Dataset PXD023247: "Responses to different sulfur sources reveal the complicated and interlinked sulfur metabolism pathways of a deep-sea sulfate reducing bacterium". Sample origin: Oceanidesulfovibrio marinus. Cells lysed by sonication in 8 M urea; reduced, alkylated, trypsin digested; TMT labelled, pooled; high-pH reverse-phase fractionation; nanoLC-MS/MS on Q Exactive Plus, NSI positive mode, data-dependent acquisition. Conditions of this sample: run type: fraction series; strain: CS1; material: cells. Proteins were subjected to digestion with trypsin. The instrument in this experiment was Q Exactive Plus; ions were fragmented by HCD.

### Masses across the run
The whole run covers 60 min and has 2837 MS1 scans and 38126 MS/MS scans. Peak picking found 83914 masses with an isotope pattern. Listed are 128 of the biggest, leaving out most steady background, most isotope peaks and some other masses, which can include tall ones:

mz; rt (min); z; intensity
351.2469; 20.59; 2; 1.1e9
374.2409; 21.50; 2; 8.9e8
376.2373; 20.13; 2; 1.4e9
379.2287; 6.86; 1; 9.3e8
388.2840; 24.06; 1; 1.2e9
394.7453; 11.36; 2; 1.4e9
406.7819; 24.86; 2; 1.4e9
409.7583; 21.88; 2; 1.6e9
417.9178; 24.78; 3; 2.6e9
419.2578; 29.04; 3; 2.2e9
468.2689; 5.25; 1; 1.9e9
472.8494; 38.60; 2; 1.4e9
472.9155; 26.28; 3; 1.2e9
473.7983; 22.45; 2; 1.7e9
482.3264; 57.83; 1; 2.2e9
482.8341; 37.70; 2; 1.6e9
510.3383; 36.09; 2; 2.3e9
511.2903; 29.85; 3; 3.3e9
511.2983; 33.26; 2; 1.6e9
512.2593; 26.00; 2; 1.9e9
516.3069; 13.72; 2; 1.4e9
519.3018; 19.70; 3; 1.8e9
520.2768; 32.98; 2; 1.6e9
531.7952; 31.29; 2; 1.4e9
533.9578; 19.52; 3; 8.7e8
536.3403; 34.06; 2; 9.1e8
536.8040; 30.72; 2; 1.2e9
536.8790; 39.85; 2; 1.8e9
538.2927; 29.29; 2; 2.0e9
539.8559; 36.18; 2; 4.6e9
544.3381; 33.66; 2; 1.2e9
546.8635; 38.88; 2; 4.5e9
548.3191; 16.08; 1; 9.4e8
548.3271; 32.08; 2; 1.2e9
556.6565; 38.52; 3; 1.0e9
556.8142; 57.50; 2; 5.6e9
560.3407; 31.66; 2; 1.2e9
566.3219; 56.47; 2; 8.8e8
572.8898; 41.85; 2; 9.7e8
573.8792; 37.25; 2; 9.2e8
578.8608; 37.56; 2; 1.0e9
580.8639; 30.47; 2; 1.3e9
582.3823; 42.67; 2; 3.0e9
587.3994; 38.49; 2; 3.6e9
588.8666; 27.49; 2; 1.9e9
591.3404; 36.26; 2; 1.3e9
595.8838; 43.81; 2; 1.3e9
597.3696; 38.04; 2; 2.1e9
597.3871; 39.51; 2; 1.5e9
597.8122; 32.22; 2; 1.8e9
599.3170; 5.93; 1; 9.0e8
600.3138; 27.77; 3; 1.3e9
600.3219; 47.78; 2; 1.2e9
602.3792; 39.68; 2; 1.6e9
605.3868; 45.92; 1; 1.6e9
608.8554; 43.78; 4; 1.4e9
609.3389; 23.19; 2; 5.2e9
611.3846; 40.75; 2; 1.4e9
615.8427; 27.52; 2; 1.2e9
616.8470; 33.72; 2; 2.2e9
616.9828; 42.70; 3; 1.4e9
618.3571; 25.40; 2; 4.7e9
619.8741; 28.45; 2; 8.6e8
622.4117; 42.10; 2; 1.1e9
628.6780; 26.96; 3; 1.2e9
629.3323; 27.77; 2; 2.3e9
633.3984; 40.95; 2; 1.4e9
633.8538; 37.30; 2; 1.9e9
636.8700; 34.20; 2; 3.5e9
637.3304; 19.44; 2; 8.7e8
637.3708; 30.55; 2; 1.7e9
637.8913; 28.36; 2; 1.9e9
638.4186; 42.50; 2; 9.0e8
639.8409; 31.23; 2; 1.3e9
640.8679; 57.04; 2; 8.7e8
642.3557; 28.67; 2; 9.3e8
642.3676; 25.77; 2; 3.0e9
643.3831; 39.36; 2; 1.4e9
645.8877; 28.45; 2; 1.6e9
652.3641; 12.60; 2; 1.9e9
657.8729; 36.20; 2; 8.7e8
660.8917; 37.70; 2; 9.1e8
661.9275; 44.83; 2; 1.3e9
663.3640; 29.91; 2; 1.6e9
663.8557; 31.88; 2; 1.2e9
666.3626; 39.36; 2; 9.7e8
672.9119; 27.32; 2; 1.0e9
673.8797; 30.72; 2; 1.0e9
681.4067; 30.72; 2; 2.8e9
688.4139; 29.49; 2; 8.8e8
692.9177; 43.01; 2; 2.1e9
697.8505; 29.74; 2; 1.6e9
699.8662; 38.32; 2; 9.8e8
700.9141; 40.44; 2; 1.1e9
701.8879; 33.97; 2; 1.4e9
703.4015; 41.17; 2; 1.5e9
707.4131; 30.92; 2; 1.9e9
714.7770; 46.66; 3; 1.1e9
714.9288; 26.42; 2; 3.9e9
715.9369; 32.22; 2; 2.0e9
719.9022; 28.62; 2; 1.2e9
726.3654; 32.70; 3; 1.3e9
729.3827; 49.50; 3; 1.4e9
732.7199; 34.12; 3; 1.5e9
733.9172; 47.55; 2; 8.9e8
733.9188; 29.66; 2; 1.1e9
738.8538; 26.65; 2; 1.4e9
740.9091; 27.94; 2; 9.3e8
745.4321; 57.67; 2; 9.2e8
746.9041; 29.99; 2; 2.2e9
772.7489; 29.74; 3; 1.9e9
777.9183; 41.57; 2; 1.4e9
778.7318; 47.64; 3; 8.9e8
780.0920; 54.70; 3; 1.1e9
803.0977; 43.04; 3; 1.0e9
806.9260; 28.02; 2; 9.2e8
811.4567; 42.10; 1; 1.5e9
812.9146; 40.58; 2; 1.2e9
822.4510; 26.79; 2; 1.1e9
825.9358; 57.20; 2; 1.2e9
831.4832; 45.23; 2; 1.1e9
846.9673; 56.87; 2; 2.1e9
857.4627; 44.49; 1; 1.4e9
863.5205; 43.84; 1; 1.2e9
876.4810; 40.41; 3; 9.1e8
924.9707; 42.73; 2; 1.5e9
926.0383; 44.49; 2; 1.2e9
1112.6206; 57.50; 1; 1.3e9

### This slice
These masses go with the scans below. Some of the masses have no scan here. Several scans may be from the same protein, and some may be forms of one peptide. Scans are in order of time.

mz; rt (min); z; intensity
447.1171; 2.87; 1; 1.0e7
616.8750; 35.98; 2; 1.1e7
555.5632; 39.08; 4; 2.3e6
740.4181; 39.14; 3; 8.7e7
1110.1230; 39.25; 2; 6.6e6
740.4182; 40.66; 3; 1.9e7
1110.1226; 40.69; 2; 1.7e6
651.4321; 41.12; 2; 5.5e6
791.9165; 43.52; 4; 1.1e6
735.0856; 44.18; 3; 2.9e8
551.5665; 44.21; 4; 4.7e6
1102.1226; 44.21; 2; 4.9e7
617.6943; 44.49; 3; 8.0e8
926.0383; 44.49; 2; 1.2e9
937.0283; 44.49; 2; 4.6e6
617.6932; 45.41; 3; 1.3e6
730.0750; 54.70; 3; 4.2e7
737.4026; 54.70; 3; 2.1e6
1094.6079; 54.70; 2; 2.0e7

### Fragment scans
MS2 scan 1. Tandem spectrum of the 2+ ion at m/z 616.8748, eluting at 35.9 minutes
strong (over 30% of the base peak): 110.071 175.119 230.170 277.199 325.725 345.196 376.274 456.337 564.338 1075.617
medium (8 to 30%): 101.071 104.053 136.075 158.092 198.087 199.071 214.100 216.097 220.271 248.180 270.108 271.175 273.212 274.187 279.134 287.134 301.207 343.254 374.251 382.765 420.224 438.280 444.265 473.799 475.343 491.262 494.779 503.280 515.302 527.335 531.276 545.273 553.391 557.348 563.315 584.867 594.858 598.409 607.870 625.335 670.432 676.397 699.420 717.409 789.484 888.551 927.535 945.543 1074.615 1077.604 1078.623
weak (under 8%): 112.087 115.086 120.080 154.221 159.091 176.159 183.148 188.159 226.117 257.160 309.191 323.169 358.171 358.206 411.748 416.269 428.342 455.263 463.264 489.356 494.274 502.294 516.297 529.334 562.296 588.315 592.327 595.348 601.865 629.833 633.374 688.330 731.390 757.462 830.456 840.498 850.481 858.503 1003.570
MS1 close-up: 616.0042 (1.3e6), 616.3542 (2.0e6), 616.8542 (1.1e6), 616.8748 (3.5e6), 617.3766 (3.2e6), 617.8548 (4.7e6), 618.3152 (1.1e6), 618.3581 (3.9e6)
Best match: (+229.16)-DVLLSTSIR
Chance of being right: 0.99
Other candidates: nothing close
Source protein: Glycosyltransferase (E8L03_01195, A0ABX6NAK4)
Labelled peaks:
m/z 175.119: y1
m/z 563.315: y5
m/z 676.397: y6
m/z 789.484: y7
m/z 888.551: y8
m/z 345.196: b1
m/z 444.265: b2
m/z 557.348: b3
m/z 670.432: b4
m/z 757.462: b5
m/z 945.543: b7
m/z 158.092: y1-17
m/z 271.175: y2-17
m/z 358.206: y3-17
m/z 840.498: b6-18
m/z 927.535: b7-18
m/z 416.269: a2
m/z 607.870: p-18^2
m/z 112.087: imm. R-17
m/z 230.170: intact tag

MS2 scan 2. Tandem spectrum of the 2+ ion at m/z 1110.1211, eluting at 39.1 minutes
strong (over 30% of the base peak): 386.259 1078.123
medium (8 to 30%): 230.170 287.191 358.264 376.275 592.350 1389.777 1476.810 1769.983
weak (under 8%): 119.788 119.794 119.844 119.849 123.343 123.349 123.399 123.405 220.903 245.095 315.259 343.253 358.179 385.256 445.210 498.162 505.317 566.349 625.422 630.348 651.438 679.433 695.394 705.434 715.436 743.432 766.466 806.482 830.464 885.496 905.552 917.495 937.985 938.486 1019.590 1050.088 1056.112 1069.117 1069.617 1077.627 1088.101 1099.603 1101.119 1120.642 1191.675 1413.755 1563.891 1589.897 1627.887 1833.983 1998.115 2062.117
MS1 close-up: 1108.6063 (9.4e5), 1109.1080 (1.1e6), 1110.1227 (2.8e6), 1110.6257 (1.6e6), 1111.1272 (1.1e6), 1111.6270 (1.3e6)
Best match: (+229.16)-GVPM(+15.99)ISPTATNVTISEK(+229.16)
Chance of being right: 0.99
Other candidates: nothing close
Source protein: Branched-chain amino acid ABC transporter substrate-binding protein (E8L03_05720, A0ABX6NFS6)
Labelled peaks:
m/z 376.275: y1
m/z 505.317: y2
m/z 592.350: y3
m/z 705.434: y4
m/z 806.482: y5
m/z 905.552: y6
m/z 1019.590: y7
m/z 1120.642: y8
m/z 1191.675: y9
m/z 1389.777: y11
m/z 695.394: y11^2
m/z 1476.810: y12
m/z 1589.897: y13
m/z 1833.983: y15
m/z 917.495: y15^2
m/z 287.191: b1
m/z 386.259: b2
m/z 630.348: b4
m/z 743.432: b5
m/z 830.464: b6
m/z 1099.603: b9
m/z 1413.755: b12
m/z 1627.887: b14
m/z 1769.983: y15-64
m/z 885.496: y15-64^2
m/z 566.349: b4-64
m/z 679.433: b5-64
m/z 766.466: b6-64
m/z 1563.891: b14-64
m/z 358.264: a2
m/z 715.436: a5
m/z 1078.123: p-64^2
m/z 1101.119: p-18^2
m/z 245.095: int. PM(+15.99)
m/z 358.179: int. PM(+15.99)I
m/z 445.210: int. PM(+15.99)IS
m/z 230.170: intact tag

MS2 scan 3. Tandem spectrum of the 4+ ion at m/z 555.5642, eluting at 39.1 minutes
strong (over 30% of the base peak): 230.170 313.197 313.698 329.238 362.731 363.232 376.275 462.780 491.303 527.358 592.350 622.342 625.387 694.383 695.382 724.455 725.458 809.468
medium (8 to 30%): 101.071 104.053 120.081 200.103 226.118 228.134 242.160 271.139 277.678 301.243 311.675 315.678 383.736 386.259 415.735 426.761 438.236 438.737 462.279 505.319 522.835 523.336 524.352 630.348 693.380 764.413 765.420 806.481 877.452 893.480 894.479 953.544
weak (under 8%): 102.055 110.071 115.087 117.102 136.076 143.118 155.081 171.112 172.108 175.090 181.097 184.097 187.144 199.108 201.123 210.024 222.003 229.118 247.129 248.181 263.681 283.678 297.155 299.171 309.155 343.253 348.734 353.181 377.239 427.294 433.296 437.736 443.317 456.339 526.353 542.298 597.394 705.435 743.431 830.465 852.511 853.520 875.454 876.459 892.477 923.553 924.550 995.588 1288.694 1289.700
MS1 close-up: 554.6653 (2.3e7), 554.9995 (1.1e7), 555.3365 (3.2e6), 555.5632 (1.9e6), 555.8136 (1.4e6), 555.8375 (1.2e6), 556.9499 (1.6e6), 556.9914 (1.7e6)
Same neutral mass as scan 2, in a different charge state and at about the same time. Recurring here: scan 2's b4, b5, b6, y1, y2, y3, y4 and y5.
Best match: (+229.16)-GVPM(+15.99)ISPTATNVTISEK(+229.16)
Chance of being right: 0.98
Other candidates: nothing close
Source protein: Branched-chain amino acid ABC transporter substrate-binding protein (E8L03_05720, A0ABX6NFS6)
Labelled peaks:
m/z 376.275: y1
m/z 505.319: y2
m/z 592.350: y3
m/z 705.435: y4
m/z 806.481: y5
m/z 386.259: b2
m/z 630.348: b4
m/z 743.431: b5
m/z 830.465: b6
m/z 102.055: imm. E
m/z 104.053: imm. M
m/z 230.170: intact tag

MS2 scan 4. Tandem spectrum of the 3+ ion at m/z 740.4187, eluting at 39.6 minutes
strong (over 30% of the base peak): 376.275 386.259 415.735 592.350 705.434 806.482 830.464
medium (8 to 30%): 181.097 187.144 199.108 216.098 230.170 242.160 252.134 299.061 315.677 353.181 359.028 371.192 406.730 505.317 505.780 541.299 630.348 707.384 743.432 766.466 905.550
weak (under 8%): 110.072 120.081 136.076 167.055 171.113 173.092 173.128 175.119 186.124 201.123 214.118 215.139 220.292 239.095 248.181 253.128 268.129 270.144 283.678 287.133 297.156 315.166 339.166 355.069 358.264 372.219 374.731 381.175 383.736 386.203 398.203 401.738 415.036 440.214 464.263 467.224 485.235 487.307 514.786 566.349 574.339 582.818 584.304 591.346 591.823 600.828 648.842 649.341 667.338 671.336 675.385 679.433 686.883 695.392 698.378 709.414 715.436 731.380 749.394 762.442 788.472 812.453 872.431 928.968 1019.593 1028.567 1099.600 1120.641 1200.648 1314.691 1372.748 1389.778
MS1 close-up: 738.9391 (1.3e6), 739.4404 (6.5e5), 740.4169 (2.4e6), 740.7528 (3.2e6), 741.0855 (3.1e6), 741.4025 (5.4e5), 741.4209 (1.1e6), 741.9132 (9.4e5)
Same neutral mass as scan 3, at another charge. Recurring here: that scan's b4, b5, b6, y1, y2, y3, y4 and y5.
Best match: (+229.16)-GVPM(+15.99)ISPTATNVTISEK(+229.16)
Chance of being right: 0.99
Other candidates: nothing close
Source protein: Branched-chain amino acid ABC transporter substrate-binding protein (E8L03_05720, A0ABX6NFS6)
Labelled peaks:
m/z 376.275: y1
m/z 505.317: y2
m/z 592.350: y3
m/z 705.434: y4
m/z 806.482: y5
m/z 905.550: y6
m/z 1019.593: y7
m/z 1120.641: y8
m/z 1389.778: y11
m/z 695.392: y11^2
m/z 386.259: b2
m/z 630.348: b4
m/z 743.432: b5
m/z 830.464: b6
m/z 1028.567: b8
m/z 1099.600: b9
m/z 1200.648: b10
m/z 1314.691: b11
m/z 487.307: y2-18
m/z 574.339: y3-18
m/z 788.472: y5-18
m/z 1372.748: y11-17
m/z 686.883: y11-17^2
m/z 566.349: b4-64
m/z 679.433: b5-64
m/z 766.466: b6-64
m/z 812.453: b6-18
m/z 358.264: a2
m/z 715.436: a5
m/z 171.113: int. PT-28
m/z 173.092: int. TA
m/z 173.128: int. IS-28
m/z 181.097: int. PT-18
m/z 186.124: int. NV-28
m/z 187.144: int. TI-28
m/z 199.108: int. PT
m/z 201.123: int. IS
m/z 214.118: int. NV
m/z 215.139: int. TI
m/z 216.098: int. TN
m/z 252.134: int. PTA-18
m/z 270.144: int. PTA
m/z 287.133: int. ATN
m/z 297.156: int. TNV-18
m/z 315.166: int. TNV
m/z 371.192: int. PTAT
m/z 386.203: int. ATNV
m/z 485.235: int. PTATN
m/z 584.304: int. PTATNV
m/z 230.170: intact tag

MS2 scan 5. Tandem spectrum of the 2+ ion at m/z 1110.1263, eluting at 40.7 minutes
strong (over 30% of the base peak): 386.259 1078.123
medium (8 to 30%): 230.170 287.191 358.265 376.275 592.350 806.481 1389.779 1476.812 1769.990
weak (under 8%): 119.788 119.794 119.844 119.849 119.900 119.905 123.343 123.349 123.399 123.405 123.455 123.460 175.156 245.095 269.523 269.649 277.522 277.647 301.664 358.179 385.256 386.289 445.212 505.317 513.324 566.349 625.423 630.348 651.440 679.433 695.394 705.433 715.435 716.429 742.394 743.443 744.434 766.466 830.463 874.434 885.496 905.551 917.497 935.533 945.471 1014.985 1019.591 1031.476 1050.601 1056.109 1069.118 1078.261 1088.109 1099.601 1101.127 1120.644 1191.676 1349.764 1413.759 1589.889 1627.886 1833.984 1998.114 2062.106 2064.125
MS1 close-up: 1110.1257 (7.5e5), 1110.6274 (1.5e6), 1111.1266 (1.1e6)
Same neutral mass as scan 4, in a different charge state. Shared peaks include scan 4's y3, y4, y5, y6, y7, y8, y11 and y11^2.
Best match: (+229.16)-GVPM(+15.99)ISPTATNVTISEK(+229.16)
Chance of being right: 0.99
Other candidates: nothing close
Source protein: Branched-chain amino acid ABC transporter substrate-binding protein (E8L03_05720, A0ABX6NFS6)
Labelled peaks:
m/z 376.275: y1
m/z 505.317: y2
m/z 592.350: y3
m/z 705.433: y4
m/z 806.481: y5
m/z 905.551: y6
m/z 1019.591: y7
m/z 1120.644: y8
m/z 1191.676: y9
m/z 1389.779: y11
m/z 695.394: y11^2
m/z 1476.812: y12
m/z 1589.889: y13
m/z 1833.984: y15
m/z 917.497: y15^2
m/z 287.191: b1
m/z 386.259: b2
m/z 630.348: b4
m/z 830.463: b6
m/z 1099.601: b9
m/z 1413.759: b12
m/z 1627.886: b14
m/z 1769.990: y15-64
m/z 885.496: y15-64^2
m/z 566.349: b4-64
m/z 679.433: b5-64
m/z 766.466: b6-64
m/z 1349.764: b12-64
m/z 358.265: a2
m/z 1078.123: p-64^2
m/z 245.095: int. PM(+15.99)
m/z 358.179: int. PM(+15.99)I
m/z 445.212: int. PM(+15.99)IS
m/z 230.170: intact tag

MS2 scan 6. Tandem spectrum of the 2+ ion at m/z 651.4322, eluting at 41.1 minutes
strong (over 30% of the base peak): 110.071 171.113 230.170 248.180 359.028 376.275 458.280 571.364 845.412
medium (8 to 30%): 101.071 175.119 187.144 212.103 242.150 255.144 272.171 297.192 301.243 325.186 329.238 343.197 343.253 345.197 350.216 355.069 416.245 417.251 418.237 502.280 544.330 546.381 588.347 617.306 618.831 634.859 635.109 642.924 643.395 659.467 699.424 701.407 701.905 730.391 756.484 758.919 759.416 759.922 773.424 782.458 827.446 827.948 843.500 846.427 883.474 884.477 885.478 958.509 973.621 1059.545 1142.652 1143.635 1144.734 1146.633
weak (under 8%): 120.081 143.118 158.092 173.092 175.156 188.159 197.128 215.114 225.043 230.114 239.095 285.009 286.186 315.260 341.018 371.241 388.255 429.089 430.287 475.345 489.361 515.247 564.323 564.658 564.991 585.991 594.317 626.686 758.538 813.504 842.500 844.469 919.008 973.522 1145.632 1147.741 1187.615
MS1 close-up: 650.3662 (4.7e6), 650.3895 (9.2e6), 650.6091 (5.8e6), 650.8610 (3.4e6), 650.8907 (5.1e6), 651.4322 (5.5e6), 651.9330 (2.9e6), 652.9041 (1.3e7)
Best match: (+229.16)-VSQVLGLK(+229.16)
Chance of being right: 0.80
Other candidates: something else 0.20
Source protein: Branched-chain amino acid ABC transporter substrate-binding protein (E8L03_05720, A0ABX6NFS6), if the peptide is right
Labelled peaks:
m/z 376.275: y1
m/z 489.361: y2
m/z 546.381: y3
m/z 659.467: y4
m/z 758.538: y5
m/z 973.621: y7
m/z 329.238: b1
m/z 544.330: b3
m/z 643.395: b4
m/z 756.484: b5
m/z 813.504: b6
m/z 301.243: a1
m/z 642.924: p-17^2
m/z 101.071: imm. Q
m/z 230.170: intact tag

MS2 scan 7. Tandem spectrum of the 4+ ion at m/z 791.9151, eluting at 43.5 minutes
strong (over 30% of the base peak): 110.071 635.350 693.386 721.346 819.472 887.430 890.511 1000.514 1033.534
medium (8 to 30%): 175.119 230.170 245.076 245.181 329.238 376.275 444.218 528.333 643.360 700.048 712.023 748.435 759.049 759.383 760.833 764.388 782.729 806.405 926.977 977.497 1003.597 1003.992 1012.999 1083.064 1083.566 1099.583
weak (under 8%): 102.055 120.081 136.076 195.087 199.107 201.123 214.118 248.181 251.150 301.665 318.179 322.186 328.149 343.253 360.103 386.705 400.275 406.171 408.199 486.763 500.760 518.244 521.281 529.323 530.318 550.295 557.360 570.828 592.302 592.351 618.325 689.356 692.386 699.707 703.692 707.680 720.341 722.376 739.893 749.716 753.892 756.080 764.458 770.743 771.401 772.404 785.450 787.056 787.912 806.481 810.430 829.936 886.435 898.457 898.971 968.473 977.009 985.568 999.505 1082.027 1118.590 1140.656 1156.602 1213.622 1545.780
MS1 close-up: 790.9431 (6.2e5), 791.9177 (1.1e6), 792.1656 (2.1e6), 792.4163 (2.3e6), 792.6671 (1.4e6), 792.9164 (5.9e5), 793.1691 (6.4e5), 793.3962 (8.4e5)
Best match: (+229.16)-VAQDEDIVGGVGHLC(+57.02)SSAHLAALPTYVR
Chance of being right: 0.99
Other candidates: nothing close
Source protein: Branched-chain amino acid ABC transporter substrate-binding protein (E8L03_05720, A0ABX6NFS6)
Labelled peaks:
m/z 175.119: y1
m/z 635.350: y5
m/z 318.179: y5^2
m/z 748.435: y6
m/z 819.472: y7
m/z 890.511: y8
m/z 1003.597: y9
m/z 1140.656: y10
m/z 570.828: y10^2
m/z 693.386: y13^2
m/z 1545.780: y14
m/z 829.936: y15^2
m/z 898.457: y16^2
m/z 926.977: y17^2
m/z 618.325: y17^3
m/z 1033.534: y20^2
m/z 689.356: y20^3
m/z 1083.064: y21^2
m/z 722.376: y21^3
m/z 329.238: b1
m/z 400.275: b2
m/z 528.333: b3
m/z 643.360: b4
m/z 772.404: b5
m/z 887.430: b6
m/z 1000.514: b7
m/z 1099.583: b8
m/z 1156.602: b9
m/z 1213.622: b10
m/z 753.892: b13^2
m/z 810.430: b14^2
m/z 1012.999: b18^2
m/z 721.346: b19^3
m/z 759.049: b20^3
m/z 782.729: b21^3
m/z 806.405: b22^3
m/z 764.388: y14-18^2
m/z 968.473: b17-18^2
m/z 1003.992: b18-18^2
m/z 195.087: int. GH
m/z 199.107: int. PT
m/z 214.118: int. VGG
m/z 245.076: int. DE
m/z 251.150: int. HL
m/z 322.186: int. AHL
m/z 360.103: int. DED
m/z 102.055: imm. E
m/z 110.071: imm. H
m/z 136.076: imm. Y
m/z 230.170: intact tag
m/z 759.383: b20^3+i
m/z 1083.566: y21^2+i

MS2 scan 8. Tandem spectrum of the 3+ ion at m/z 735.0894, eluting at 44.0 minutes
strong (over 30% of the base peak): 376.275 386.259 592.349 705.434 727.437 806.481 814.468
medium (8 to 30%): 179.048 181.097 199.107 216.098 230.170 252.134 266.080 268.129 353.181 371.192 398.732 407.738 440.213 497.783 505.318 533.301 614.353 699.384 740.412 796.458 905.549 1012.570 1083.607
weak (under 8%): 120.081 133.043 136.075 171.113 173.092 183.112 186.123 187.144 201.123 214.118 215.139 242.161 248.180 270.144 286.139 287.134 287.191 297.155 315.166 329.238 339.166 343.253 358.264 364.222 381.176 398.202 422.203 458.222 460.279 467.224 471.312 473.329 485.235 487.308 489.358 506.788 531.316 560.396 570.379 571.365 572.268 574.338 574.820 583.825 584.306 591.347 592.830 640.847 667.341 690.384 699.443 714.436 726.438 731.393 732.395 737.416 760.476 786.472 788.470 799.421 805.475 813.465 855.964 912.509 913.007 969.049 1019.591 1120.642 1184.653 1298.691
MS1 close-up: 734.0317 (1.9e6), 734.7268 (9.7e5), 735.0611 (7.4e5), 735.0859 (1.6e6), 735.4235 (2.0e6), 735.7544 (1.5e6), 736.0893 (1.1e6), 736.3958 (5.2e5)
Relative to scan 2, this peptide measures about 15.98 Da lighter. Recurring here: scan 2's y1, y2, y3, y4, y5, y6, y7 and y8. Moved by the same mass: scan 2's b4 to 614.353, b5 to 727.437, b6 to 814.468, b9 to 1083.607.
Best match: (+229.16)-GVPMISPTATNVTISEK(+229.16)
Chance of being right: 0.99
Other candidates: nothing close
Source protein: Branched-chain amino acid ABC transporter substrate-binding protein (E8L03_05720, A0ABX6NFS6)
Labelled peaks:
m/z 376.275: y1
m/z 505.318: y2
m/z 592.349: y3
m/z 705.434: y4
m/z 806.481: y5
m/z 905.549: y6
m/z 1019.591: y7
m/z 1120.642: y8
m/z 287.191: b1
m/z 386.259: b2
m/z 614.353: b4
m/z 727.437: b5
m/z 814.468: b6
m/z 1012.570: b8
m/z 1083.607: b9
m/z 1184.653: b10
m/z 1298.691: b11
m/z 487.308: y2-18
m/z 574.338: y3-18
m/z 788.470: y5-18
m/z 796.458: b6-18
m/z 358.264: a2
m/z 699.443: a5
m/z 786.472: a6
m/z 171.113: int. PT-28
m/z 173.092: int. TA
m/z 181.097: int. PT-18
m/z 183.112: int. IS-18
m/z 186.123: int. NV-28
m/z 187.144: int. TI-28
m/z 199.107: int. PT
m/z 201.123: int. IS
m/z 214.118: int. NV
m/z 215.139: int. TI
m/z 216.098: int. TN
m/z 252.134: int. PTA-18
m/z 268.129: int. SPT-18
m/z 270.144: int. PTA
m/z 286.139: int. SPT
m/z 287.134: int. ATN
m/z 297.155: int. TNV-18
m/z 315.166: int. TNV
m/z 371.192: int. PTAT
m/z 485.235: int. PTATN
m/z 584.306: int. PTATNV
m/z 230.170: intact tag

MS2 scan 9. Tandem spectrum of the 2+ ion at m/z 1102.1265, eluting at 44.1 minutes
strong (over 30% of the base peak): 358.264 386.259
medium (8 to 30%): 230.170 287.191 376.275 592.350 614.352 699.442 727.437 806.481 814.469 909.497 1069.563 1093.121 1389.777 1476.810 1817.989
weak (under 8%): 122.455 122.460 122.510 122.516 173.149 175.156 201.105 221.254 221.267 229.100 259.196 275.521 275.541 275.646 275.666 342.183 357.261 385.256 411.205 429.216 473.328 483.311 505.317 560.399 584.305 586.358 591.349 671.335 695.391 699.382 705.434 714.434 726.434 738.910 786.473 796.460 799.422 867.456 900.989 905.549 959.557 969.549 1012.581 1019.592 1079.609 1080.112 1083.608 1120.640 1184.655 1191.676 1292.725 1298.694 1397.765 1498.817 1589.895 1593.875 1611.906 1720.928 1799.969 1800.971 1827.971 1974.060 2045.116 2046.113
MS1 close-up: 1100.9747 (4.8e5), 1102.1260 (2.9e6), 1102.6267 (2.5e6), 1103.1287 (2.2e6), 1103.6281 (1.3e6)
Same neutral mass as scan 8, at another charge and at about the same time. Shared peaks include that scan's y1, y2, y3, y4, y5, y6, y7 and y8.
Best match: (+229.16)-GVPMISPTATNVTISEK(+229.16)
Chance of being right: 0.99
Other candidates: nothing close
Source protein: Branched-chain amino acid ABC transporter substrate-binding protein (E8L03_05720, A0ABX6NFS6)
Labelled peaks:
m/z 376.275: y1
m/z 505.317: y2
m/z 592.350: y3
m/z 705.434: y4
m/z 806.481: y5
m/z 905.549: y6
m/z 1019.592: y7
m/z 1120.640: y8
m/z 1191.676: y9
m/z 1292.725: y10
m/z 1389.777: y11
m/z 695.391: y11^2
m/z 1476.810: y12
m/z 738.910: y12^2
m/z 1589.895: y13
m/z 1720.928: y14
m/z 1817.989: y15
m/z 909.497: y15^2
m/z 287.191: b1
m/z 386.259: b2
m/z 483.311: b3
m/z 614.352: b4
m/z 727.437: b5
m/z 814.469: b6
m/z 1083.608: b9
m/z 1184.655: b10
m/z 1298.694: b11
m/z 1397.765: b12
m/z 1498.817: b13
m/z 1611.906: b14
m/z 1827.971: b16
m/z 1799.969: y15-18
m/z 1800.971: y15-17
m/z 900.989: y15-17^2
m/z 796.460: b6-18
m/z 1593.875: b14-18
m/z 259.196: a1
m/z 358.264: a2
m/z 586.358: a4
m/z 699.442: a5
m/z 786.473: a6
m/z 1093.121: p-18^2
m/z 201.105: int. PM-28
m/z 229.100: int. PM
m/z 342.183: int. PMI
m/z 429.216: int. PMIS
m/z 584.305: int. PTATNV
m/z 230.170: intact tag

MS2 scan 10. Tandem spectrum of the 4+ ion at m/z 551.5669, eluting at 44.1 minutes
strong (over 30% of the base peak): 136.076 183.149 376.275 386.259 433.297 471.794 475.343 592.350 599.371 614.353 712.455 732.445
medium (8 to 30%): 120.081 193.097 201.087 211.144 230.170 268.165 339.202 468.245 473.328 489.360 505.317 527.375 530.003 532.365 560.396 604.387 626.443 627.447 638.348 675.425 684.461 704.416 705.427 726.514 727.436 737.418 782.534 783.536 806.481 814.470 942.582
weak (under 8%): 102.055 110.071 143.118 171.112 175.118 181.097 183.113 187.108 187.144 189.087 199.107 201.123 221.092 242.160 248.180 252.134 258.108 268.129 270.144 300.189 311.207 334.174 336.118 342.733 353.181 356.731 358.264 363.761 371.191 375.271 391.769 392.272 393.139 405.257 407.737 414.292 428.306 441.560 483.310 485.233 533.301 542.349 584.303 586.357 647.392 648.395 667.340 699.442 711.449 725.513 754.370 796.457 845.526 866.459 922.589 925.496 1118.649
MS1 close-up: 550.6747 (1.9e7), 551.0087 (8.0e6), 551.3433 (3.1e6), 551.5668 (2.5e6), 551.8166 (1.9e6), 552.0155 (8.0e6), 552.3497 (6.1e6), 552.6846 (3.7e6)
Same neutral mass as scan 9, at another charge and at about the same time. The peaks in common include scan 9's b4, b5, b6, y1, y2, y3, y4 and y5.
Best match: (+229.16)-GVPMISPTATNVTISEK(+229.16)
Chance of being right: 0.99
Other candidates: nothing close
Source protein: Branched-chain amino acid ABC transporter substrate-binding protein (E8L03_05720, A0ABX6NFS6)
Labelled peaks:
m/z 376.275: y1
m/z 505.317: y2
m/z 592.350: y3
m/z 705.427: y4
m/z 806.481: y5
m/z 386.259: b2
m/z 483.310: b3
m/z 614.353: b4
m/z 727.436: b5
m/z 814.470: b6
m/z 638.348: y10-17^2
m/z 796.457: b6-18
m/z 358.264: a2
m/z 586.357: a4
m/z 699.442: a5
m/z 252.134: int. PTA-18
m/z 270.144: int. PTA
m/z 371.191: int. PTAT
m/z 485.233: int. PTATN
m/z 584.303: int. PTATNV
m/z 102.055: imm. E
m/z 230.170: intact tag
Probably mixed in: (+229.16)-VVVVVGYGDVGK(+229.16) (3+), giving b2 428.306, y2 433.297, b3 527.375, y3 532.365, b4 626.443, y4 647.392, y5 704.416, b5 725.513, b6 782.534

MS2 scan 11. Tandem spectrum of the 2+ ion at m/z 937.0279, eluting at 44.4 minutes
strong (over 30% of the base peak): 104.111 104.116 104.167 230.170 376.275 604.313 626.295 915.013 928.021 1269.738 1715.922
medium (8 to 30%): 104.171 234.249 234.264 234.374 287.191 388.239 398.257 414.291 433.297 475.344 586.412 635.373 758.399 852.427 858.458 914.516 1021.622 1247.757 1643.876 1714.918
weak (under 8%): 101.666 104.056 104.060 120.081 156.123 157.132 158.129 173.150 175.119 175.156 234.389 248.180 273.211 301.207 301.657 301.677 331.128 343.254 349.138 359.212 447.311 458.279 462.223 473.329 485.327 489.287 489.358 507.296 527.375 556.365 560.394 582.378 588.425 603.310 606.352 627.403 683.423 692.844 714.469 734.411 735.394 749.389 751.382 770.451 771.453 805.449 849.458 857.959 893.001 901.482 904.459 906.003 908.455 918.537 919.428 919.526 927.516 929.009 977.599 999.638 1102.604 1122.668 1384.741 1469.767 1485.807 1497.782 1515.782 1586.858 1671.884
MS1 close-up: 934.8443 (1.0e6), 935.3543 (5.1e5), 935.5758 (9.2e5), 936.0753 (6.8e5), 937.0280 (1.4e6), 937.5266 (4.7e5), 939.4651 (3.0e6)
Best match: unassigned

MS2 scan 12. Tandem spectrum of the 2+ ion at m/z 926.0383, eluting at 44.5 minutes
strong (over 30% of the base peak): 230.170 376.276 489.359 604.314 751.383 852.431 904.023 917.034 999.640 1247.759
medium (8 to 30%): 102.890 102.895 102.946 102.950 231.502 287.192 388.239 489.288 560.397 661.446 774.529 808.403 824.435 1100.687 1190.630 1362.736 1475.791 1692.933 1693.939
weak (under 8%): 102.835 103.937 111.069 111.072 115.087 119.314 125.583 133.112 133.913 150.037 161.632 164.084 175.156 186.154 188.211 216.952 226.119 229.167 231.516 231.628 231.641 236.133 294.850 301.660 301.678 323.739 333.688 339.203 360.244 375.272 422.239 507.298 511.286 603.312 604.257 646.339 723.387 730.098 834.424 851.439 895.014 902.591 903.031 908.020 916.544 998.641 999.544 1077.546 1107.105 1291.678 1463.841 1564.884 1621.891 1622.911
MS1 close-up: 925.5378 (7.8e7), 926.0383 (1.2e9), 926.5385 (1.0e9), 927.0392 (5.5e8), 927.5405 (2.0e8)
Best match: (+229.16)-GTTDFTPQLTALK(+229.16)
Chance of being right: 0.99
Other candidates: nothing close
Source protein: Branched-chain amino acid ABC transporter substrate-binding protein (E8L03_05720, A0ABX6NFS6)
Labelled peaks:
m/z 376.276: y1
m/z 489.359: y2
m/z 560.397: y3
m/z 661.446: y4
m/z 774.529: y5
m/z 902.591: y6
m/z 999.640: y7
m/z 1100.687: y8
m/z 1247.759: y9
m/z 1463.841: y11
m/z 1564.884: y12
m/z 287.192: b1
m/z 388.239: b2
m/z 489.288: b3
m/z 604.314: b4
m/z 751.383: b5
m/z 852.431: b6
m/z 1077.546: b8
m/z 1190.630: b9
m/z 1291.678: b10
m/z 1475.791: b12
m/z 834.424: b6-18
m/z 360.244: a2
m/z 723.387: a5
m/z 824.435: a6
m/z 917.034: p-18^2
m/z 226.119: int. PQ
m/z 339.203: int. PQL
m/z 511.286: int. PQLTA
m/z 230.170: intact tag

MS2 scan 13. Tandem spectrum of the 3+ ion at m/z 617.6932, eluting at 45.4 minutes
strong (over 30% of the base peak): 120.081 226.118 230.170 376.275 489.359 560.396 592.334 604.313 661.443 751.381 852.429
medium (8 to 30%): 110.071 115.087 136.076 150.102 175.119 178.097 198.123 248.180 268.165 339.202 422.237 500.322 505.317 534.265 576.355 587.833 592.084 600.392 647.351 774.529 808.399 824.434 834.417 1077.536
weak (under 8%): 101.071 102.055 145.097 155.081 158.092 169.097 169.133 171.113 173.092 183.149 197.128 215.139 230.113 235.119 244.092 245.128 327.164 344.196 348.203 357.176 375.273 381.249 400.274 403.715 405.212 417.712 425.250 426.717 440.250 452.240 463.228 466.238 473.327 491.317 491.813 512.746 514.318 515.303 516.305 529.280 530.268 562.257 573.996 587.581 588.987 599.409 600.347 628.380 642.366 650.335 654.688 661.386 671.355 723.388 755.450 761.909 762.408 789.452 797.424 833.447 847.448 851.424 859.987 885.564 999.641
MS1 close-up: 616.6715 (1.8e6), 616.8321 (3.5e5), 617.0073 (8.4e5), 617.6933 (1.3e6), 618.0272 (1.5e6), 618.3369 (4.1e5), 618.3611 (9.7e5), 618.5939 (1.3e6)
The same neutral mass as scan 12, at another charge. Recurring here: scan 12's b6, b8, y1, y2, y3, y4, y5 and y7.
Best match: (+229.16)-GTTDFTPQLTALK(+229.16)
Chance of being right: 0.99
Other candidates: nothing close
Source protein: Branched-chain amino acid ABC transporter substrate-binding protein (E8L03_05720, A0ABX6NFS6)
Labelled peaks:
m/z 376.275: y1
m/z 489.359: y2
m/z 560.396: y3
m/z 661.443: y4
m/z 774.529: y5
m/z 999.641: y7
m/z 500.322: y7^2
m/z 604.313: b4
m/z 751.381: b5
m/z 852.429: b6
m/z 1077.536: b8
m/z 885.564: y6-17
m/z 491.317: y7-18^2
m/z 491.813: y7-17^2
m/z 834.417: b6-18
m/z 723.388: a5
m/z 824.434: a6
m/z 145.097: int. TA-28
m/z 155.081: int. TA-18
m/z 173.092: int. TA
m/z 197.128: int. LT-18
m/z 198.123: int. PQ-28
m/z 215.139: int. LT
m/z 226.118: int. PQ
m/z 327.164: int. TPQ
m/z 339.202: int. PQL
m/z 440.250: int. TPQL
m/z 101.071: imm. Q
m/z 120.081: imm. F
m/z 230.170: intact tag

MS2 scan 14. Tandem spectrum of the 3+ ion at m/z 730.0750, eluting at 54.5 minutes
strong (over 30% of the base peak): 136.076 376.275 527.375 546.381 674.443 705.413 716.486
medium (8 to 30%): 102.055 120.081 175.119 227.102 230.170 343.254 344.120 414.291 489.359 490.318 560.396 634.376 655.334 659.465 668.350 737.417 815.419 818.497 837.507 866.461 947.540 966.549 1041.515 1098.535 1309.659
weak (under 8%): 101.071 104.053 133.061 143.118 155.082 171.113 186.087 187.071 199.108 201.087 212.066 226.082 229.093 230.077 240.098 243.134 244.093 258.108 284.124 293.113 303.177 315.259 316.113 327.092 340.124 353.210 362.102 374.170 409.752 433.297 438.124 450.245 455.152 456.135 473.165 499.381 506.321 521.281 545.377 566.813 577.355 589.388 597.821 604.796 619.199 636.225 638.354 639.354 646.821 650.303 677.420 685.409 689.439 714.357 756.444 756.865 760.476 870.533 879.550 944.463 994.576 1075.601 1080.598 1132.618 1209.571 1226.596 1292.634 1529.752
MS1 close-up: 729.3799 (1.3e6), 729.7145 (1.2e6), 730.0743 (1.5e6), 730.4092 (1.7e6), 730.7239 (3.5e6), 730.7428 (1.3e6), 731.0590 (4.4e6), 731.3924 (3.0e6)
Best match: (+229.16)-IAIFYENNDYGIGLK(+229.16)
Chance of being right: 0.99
Other candidates: nothing close
Source protein: Branched-chain amino acid ABC transporter substrate-binding protein (E8L03_05720, A0ABX6NFS6)
Labelled peaks:
m/z 376.275: y1
m/z 489.359: y2
m/z 546.381: y3
m/z 659.465: y4
m/z 716.486: y5
m/z 879.550: y6
m/z 994.576: y7
m/z 343.254: b1
m/z 414.291: b2
m/z 527.375: b3
m/z 674.443: b4
m/z 837.507: b5
m/z 966.549: b6
m/z 1080.598: b7
m/z 1309.659: b9
m/z 1529.752: b11
m/z 1292.634: b9-17
m/z 315.259: a1
m/z 499.381: a3
m/z 143.118: int. GI-28
m/z 171.113: int. GI
m/z 226.082: int. EN-18
m/z 229.093: int. NN
m/z 230.077: int. ND
m/z 244.093: int. EN
m/z 293.113: int. YE
m/z 344.120: int. NND
m/z 473.165: int. ENND
m/z 102.055: imm. E
m/z 120.081: imm. F
m/z 136.076: imm. Y
m/z 230.170: intact tag
Probably mixed in: (+229.16)-GFGFVEMDDAGAAEAIK(+229.16) (3+), giving y3 560.396, b4 638.354, y4 689.439, b5 737.417, y5 760.476, b6 866.461

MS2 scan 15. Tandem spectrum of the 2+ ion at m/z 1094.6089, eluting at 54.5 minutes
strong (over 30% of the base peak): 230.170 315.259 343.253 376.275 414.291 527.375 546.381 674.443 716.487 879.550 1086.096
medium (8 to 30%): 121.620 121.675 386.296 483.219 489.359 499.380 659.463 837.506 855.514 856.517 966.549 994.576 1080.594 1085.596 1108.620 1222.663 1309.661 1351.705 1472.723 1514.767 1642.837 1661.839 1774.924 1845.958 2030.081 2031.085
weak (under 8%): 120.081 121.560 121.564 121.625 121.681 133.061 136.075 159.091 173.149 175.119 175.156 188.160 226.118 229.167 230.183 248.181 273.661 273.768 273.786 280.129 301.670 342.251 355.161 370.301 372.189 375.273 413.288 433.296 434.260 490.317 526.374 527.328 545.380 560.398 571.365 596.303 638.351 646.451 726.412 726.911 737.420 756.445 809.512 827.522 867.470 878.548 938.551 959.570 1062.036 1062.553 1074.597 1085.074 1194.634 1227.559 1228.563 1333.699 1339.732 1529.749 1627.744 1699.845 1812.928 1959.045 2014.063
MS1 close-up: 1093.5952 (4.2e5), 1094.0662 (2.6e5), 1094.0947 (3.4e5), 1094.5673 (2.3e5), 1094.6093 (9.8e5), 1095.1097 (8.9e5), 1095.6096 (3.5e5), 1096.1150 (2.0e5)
The same neutral mass as scan 14, at another charge and at about the same time. Recurring here: scan 14's b11, y1, y2, y3, y4, y5, y6 and y7.
Best match: (+229.16)-IAIFYENNDYGIGLK(+229.16)
Chance of being right: 0.99
Other candidates: nothing close
Source protein: Branched-chain amino acid ABC transporter substrate-binding protein (E8L03_05720, A0ABX6NFS6)
Labelled peaks:
m/z 376.275: y1
m/z 489.359: y2
m/z 546.381: y3
m/z 659.463: y4
m/z 716.487: y5
m/z 879.550: y6
m/z 994.576: y7
m/z 1108.620: y8
m/z 1222.663: y9
m/z 1351.705: y10
m/z 1514.767: y11
m/z 1661.839: y12
m/z 1774.924: y13
m/z 1845.958: y14
m/z 343.253: b1
m/z 414.291: b2
m/z 527.375: b3
m/z 674.443: b4
m/z 837.506: b5
m/z 966.549: b6
m/z 1080.594: b7
m/z 1194.634: b8
m/z 1309.661: b9
m/z 1472.723: b10
m/z 1529.749: b11
m/z 1642.837: b12
m/z 1699.845: b13
m/z 1812.928: b14
m/z 1333.699: y10-18
m/z 315.259: a1
m/z 386.296: a2
m/z 499.380: a3
m/z 646.451: a4
m/z 809.512: a5
m/z 938.551: a6
m/z 1085.596: p-18^2
m/z 1086.096: p-17^2
m/z 120.081: imm. F
m/z 136.075: imm. Y
m/z 230.170: intact tag
Probably mixed in: (+229.16)-GFGFVEMDDAGAAEAIK(+229.16) (2+), giving b2 434.260, y3 560.398, b4 638.351, b5 737.420, y8 959.570, y9 1074.597, b9 1227.559

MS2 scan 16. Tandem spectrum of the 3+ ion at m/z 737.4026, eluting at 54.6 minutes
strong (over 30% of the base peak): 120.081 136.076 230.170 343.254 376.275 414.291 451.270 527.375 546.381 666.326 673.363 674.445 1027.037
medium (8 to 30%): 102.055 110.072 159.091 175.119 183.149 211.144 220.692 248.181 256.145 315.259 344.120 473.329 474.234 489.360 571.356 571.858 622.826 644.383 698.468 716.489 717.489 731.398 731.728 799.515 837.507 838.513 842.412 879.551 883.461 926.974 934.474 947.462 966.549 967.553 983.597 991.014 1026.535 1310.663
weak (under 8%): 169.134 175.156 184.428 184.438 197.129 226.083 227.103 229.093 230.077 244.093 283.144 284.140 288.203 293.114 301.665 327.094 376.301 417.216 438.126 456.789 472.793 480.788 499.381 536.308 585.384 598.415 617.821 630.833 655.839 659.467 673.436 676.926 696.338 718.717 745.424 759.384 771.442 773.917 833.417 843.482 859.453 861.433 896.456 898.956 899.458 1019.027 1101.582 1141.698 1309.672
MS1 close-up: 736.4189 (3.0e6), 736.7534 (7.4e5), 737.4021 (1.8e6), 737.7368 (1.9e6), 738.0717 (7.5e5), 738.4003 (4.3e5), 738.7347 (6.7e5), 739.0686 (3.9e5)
Relative to scan 15, the neutral mass is about 21.98 Da heavier. The peaks in common include scan 15's b5, b6, y1, y2, y3, y4, y5 and y6.
Best match: (+229.16)-IAIFYENNDYGIGLK(+229.16) + a sodium ion in place of a proton (+21.982 Da) (site open)
Chance of being right: 0.90
Other candidates: nothing close
Source protein: Branched-chain amino acid ABC transporter substrate-binding protein (E8L03_05720, A0ABX6NFS6)
Labelled peaks:
m/z 376.275: y1
m/z 489.360: y2
m/z 546.381: y3
m/z 659.467: y4
m/z 716.489: y5
m/z 879.551: y6
m/z 622.826: y9^2
m/z 842.412: y12^2
m/z 898.956: y13^2
m/z 934.474: y14^2
m/z 343.254: b1
m/z 414.291: b2
m/z 527.375: b3
m/z 674.445: b4
m/z 837.507: b5
m/z 966.549: b6
m/z 315.259: a1
m/z 499.381: a3
m/z 731.398: p-18^3
m/z 731.728: p-17^3
m/z 226.083: int. EN-18
m/z 229.093: int. NN
m/z 244.093: int. EN
m/z 293.114: int. YE
m/z 102.055: imm. E
m/z 120.081: imm. F
m/z 136.076: imm. Y
m/z 230.170: intact tag
m/z 838.513: b5+i
m/z 899.458: y13^2+i
m/z 967.553: b6+i

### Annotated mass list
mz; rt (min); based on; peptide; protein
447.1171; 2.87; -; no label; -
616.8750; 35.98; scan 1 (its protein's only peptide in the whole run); (+229.16)-DVLLSTSIR; Glycosyltransferase (A0ABX6NAK4) (rests on one peptide)
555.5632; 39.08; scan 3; (+229.16)-GVPM(+15.99)ISPTATNVTISEK(+229.16); Branched-chain amino acid ABC transporter substrate-binding protein (A0ABX6NFS6)
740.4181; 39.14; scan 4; (+229.16)-GVPM(+15.99)ISPTATNVTISEK(+229.16); Branched-chain amino acid ABC transporter substrate-binding protein (A0ABX6NFS6)
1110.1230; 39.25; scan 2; (+229.16)-GVPM(+15.99)ISPTATNVTISEK(+229.16); Branched-chain amino acid ABC transporter substrate-binding protein (A0ABX6NFS6)
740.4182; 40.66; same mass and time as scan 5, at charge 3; (+229.16)-GVPM(+15.99)ISPTATNVTISEK(+229.16); Branched-chain amino acid ABC transporter substrate-binding protein (A0ABX6NFS6)
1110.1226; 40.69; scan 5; (+229.16)-GVPM(+15.99)ISPTATNVTISEK(+229.16); Branched-chain amino acid ABC transporter substrate-binding protein (A0ABX6NFS6)
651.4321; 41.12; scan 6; (+229.16)-VSQVLGLK(+229.16) (uncertain); Branched-chain amino acid ABC transporter substrate-binding protein (A0ABX6NFS6), if the peptide is right
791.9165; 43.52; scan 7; (+229.16)-VAQDEDIVGGVGHLC(+57.02)SSAHLAALPTYVR; Branched-chain amino acid ABC transporter substrate-binding protein (A0ABX6NFS6)
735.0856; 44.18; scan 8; (+229.16)-GVPMISPTATNVTISEK(+229.16); Branched-chain amino acid ABC transporter substrate-binding protein (A0ABX6NFS6)
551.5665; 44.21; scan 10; (+229.16)-GVPMISPTATNVTISEK(+229.16); Branched-chain amino acid ABC transporter substrate-binding protein (A0ABX6NFS6)
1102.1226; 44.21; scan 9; (+229.16)-GVPMISPTATNVTISEK(+229.16); Branched-chain amino acid ABC transporter substrate-binding protein (A0ABX6NFS6)
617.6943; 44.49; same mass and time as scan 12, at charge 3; (+229.16)-GTTDFTPQLTALK(+229.16); Branched-chain amino acid ABC transporter substrate-binding protein (A0ABX6NFS6)
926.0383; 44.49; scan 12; (+229.16)-GTTDFTPQLTALK(+229.16); Branched-chain amino acid ABC transporter substrate-binding protein (A0ABX6NFS6)
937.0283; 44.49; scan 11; no label; -
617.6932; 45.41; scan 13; (+229.16)-GTTDFTPQLTALK(+229.16); Branched-chain amino acid ABC transporter substrate-binding protein (A0ABX6NFS6)
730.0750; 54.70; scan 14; (+229.16)-IAIFYENNDYGIGLK(+229.16); Branched-chain amino acid ABC transporter substrate-binding protein (A0ABX6NFS6)
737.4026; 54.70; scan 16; (+229.16)-IAIFYENNDYGIGLK(+229.16) with a sodium ion in place of a proton (+21.982 Da); the site is not settled; Branched-chain amino acid ABC transporter substrate-binding protein (A0ABX6NFS6)
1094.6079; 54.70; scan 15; (+229.16)-IAIFYENNDYGIGLK(+229.16); Branched-chain amino acid ABC transporter substrate-binding protein (A0ABX6NFS6)

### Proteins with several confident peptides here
- Scans 2, 3, 4, 5, 7, 8, 9, 10, 12, 13, 14, 15 and 16: 4 peptides of Branched-chain amino acid ABC transporter substrate-binding protein (E8L03_05720, A0ABX6NFS6). These scans cover residues 89-116, 118-134, 171-185 and 208-220 of its 383 residues. Scan 6 may belong here too.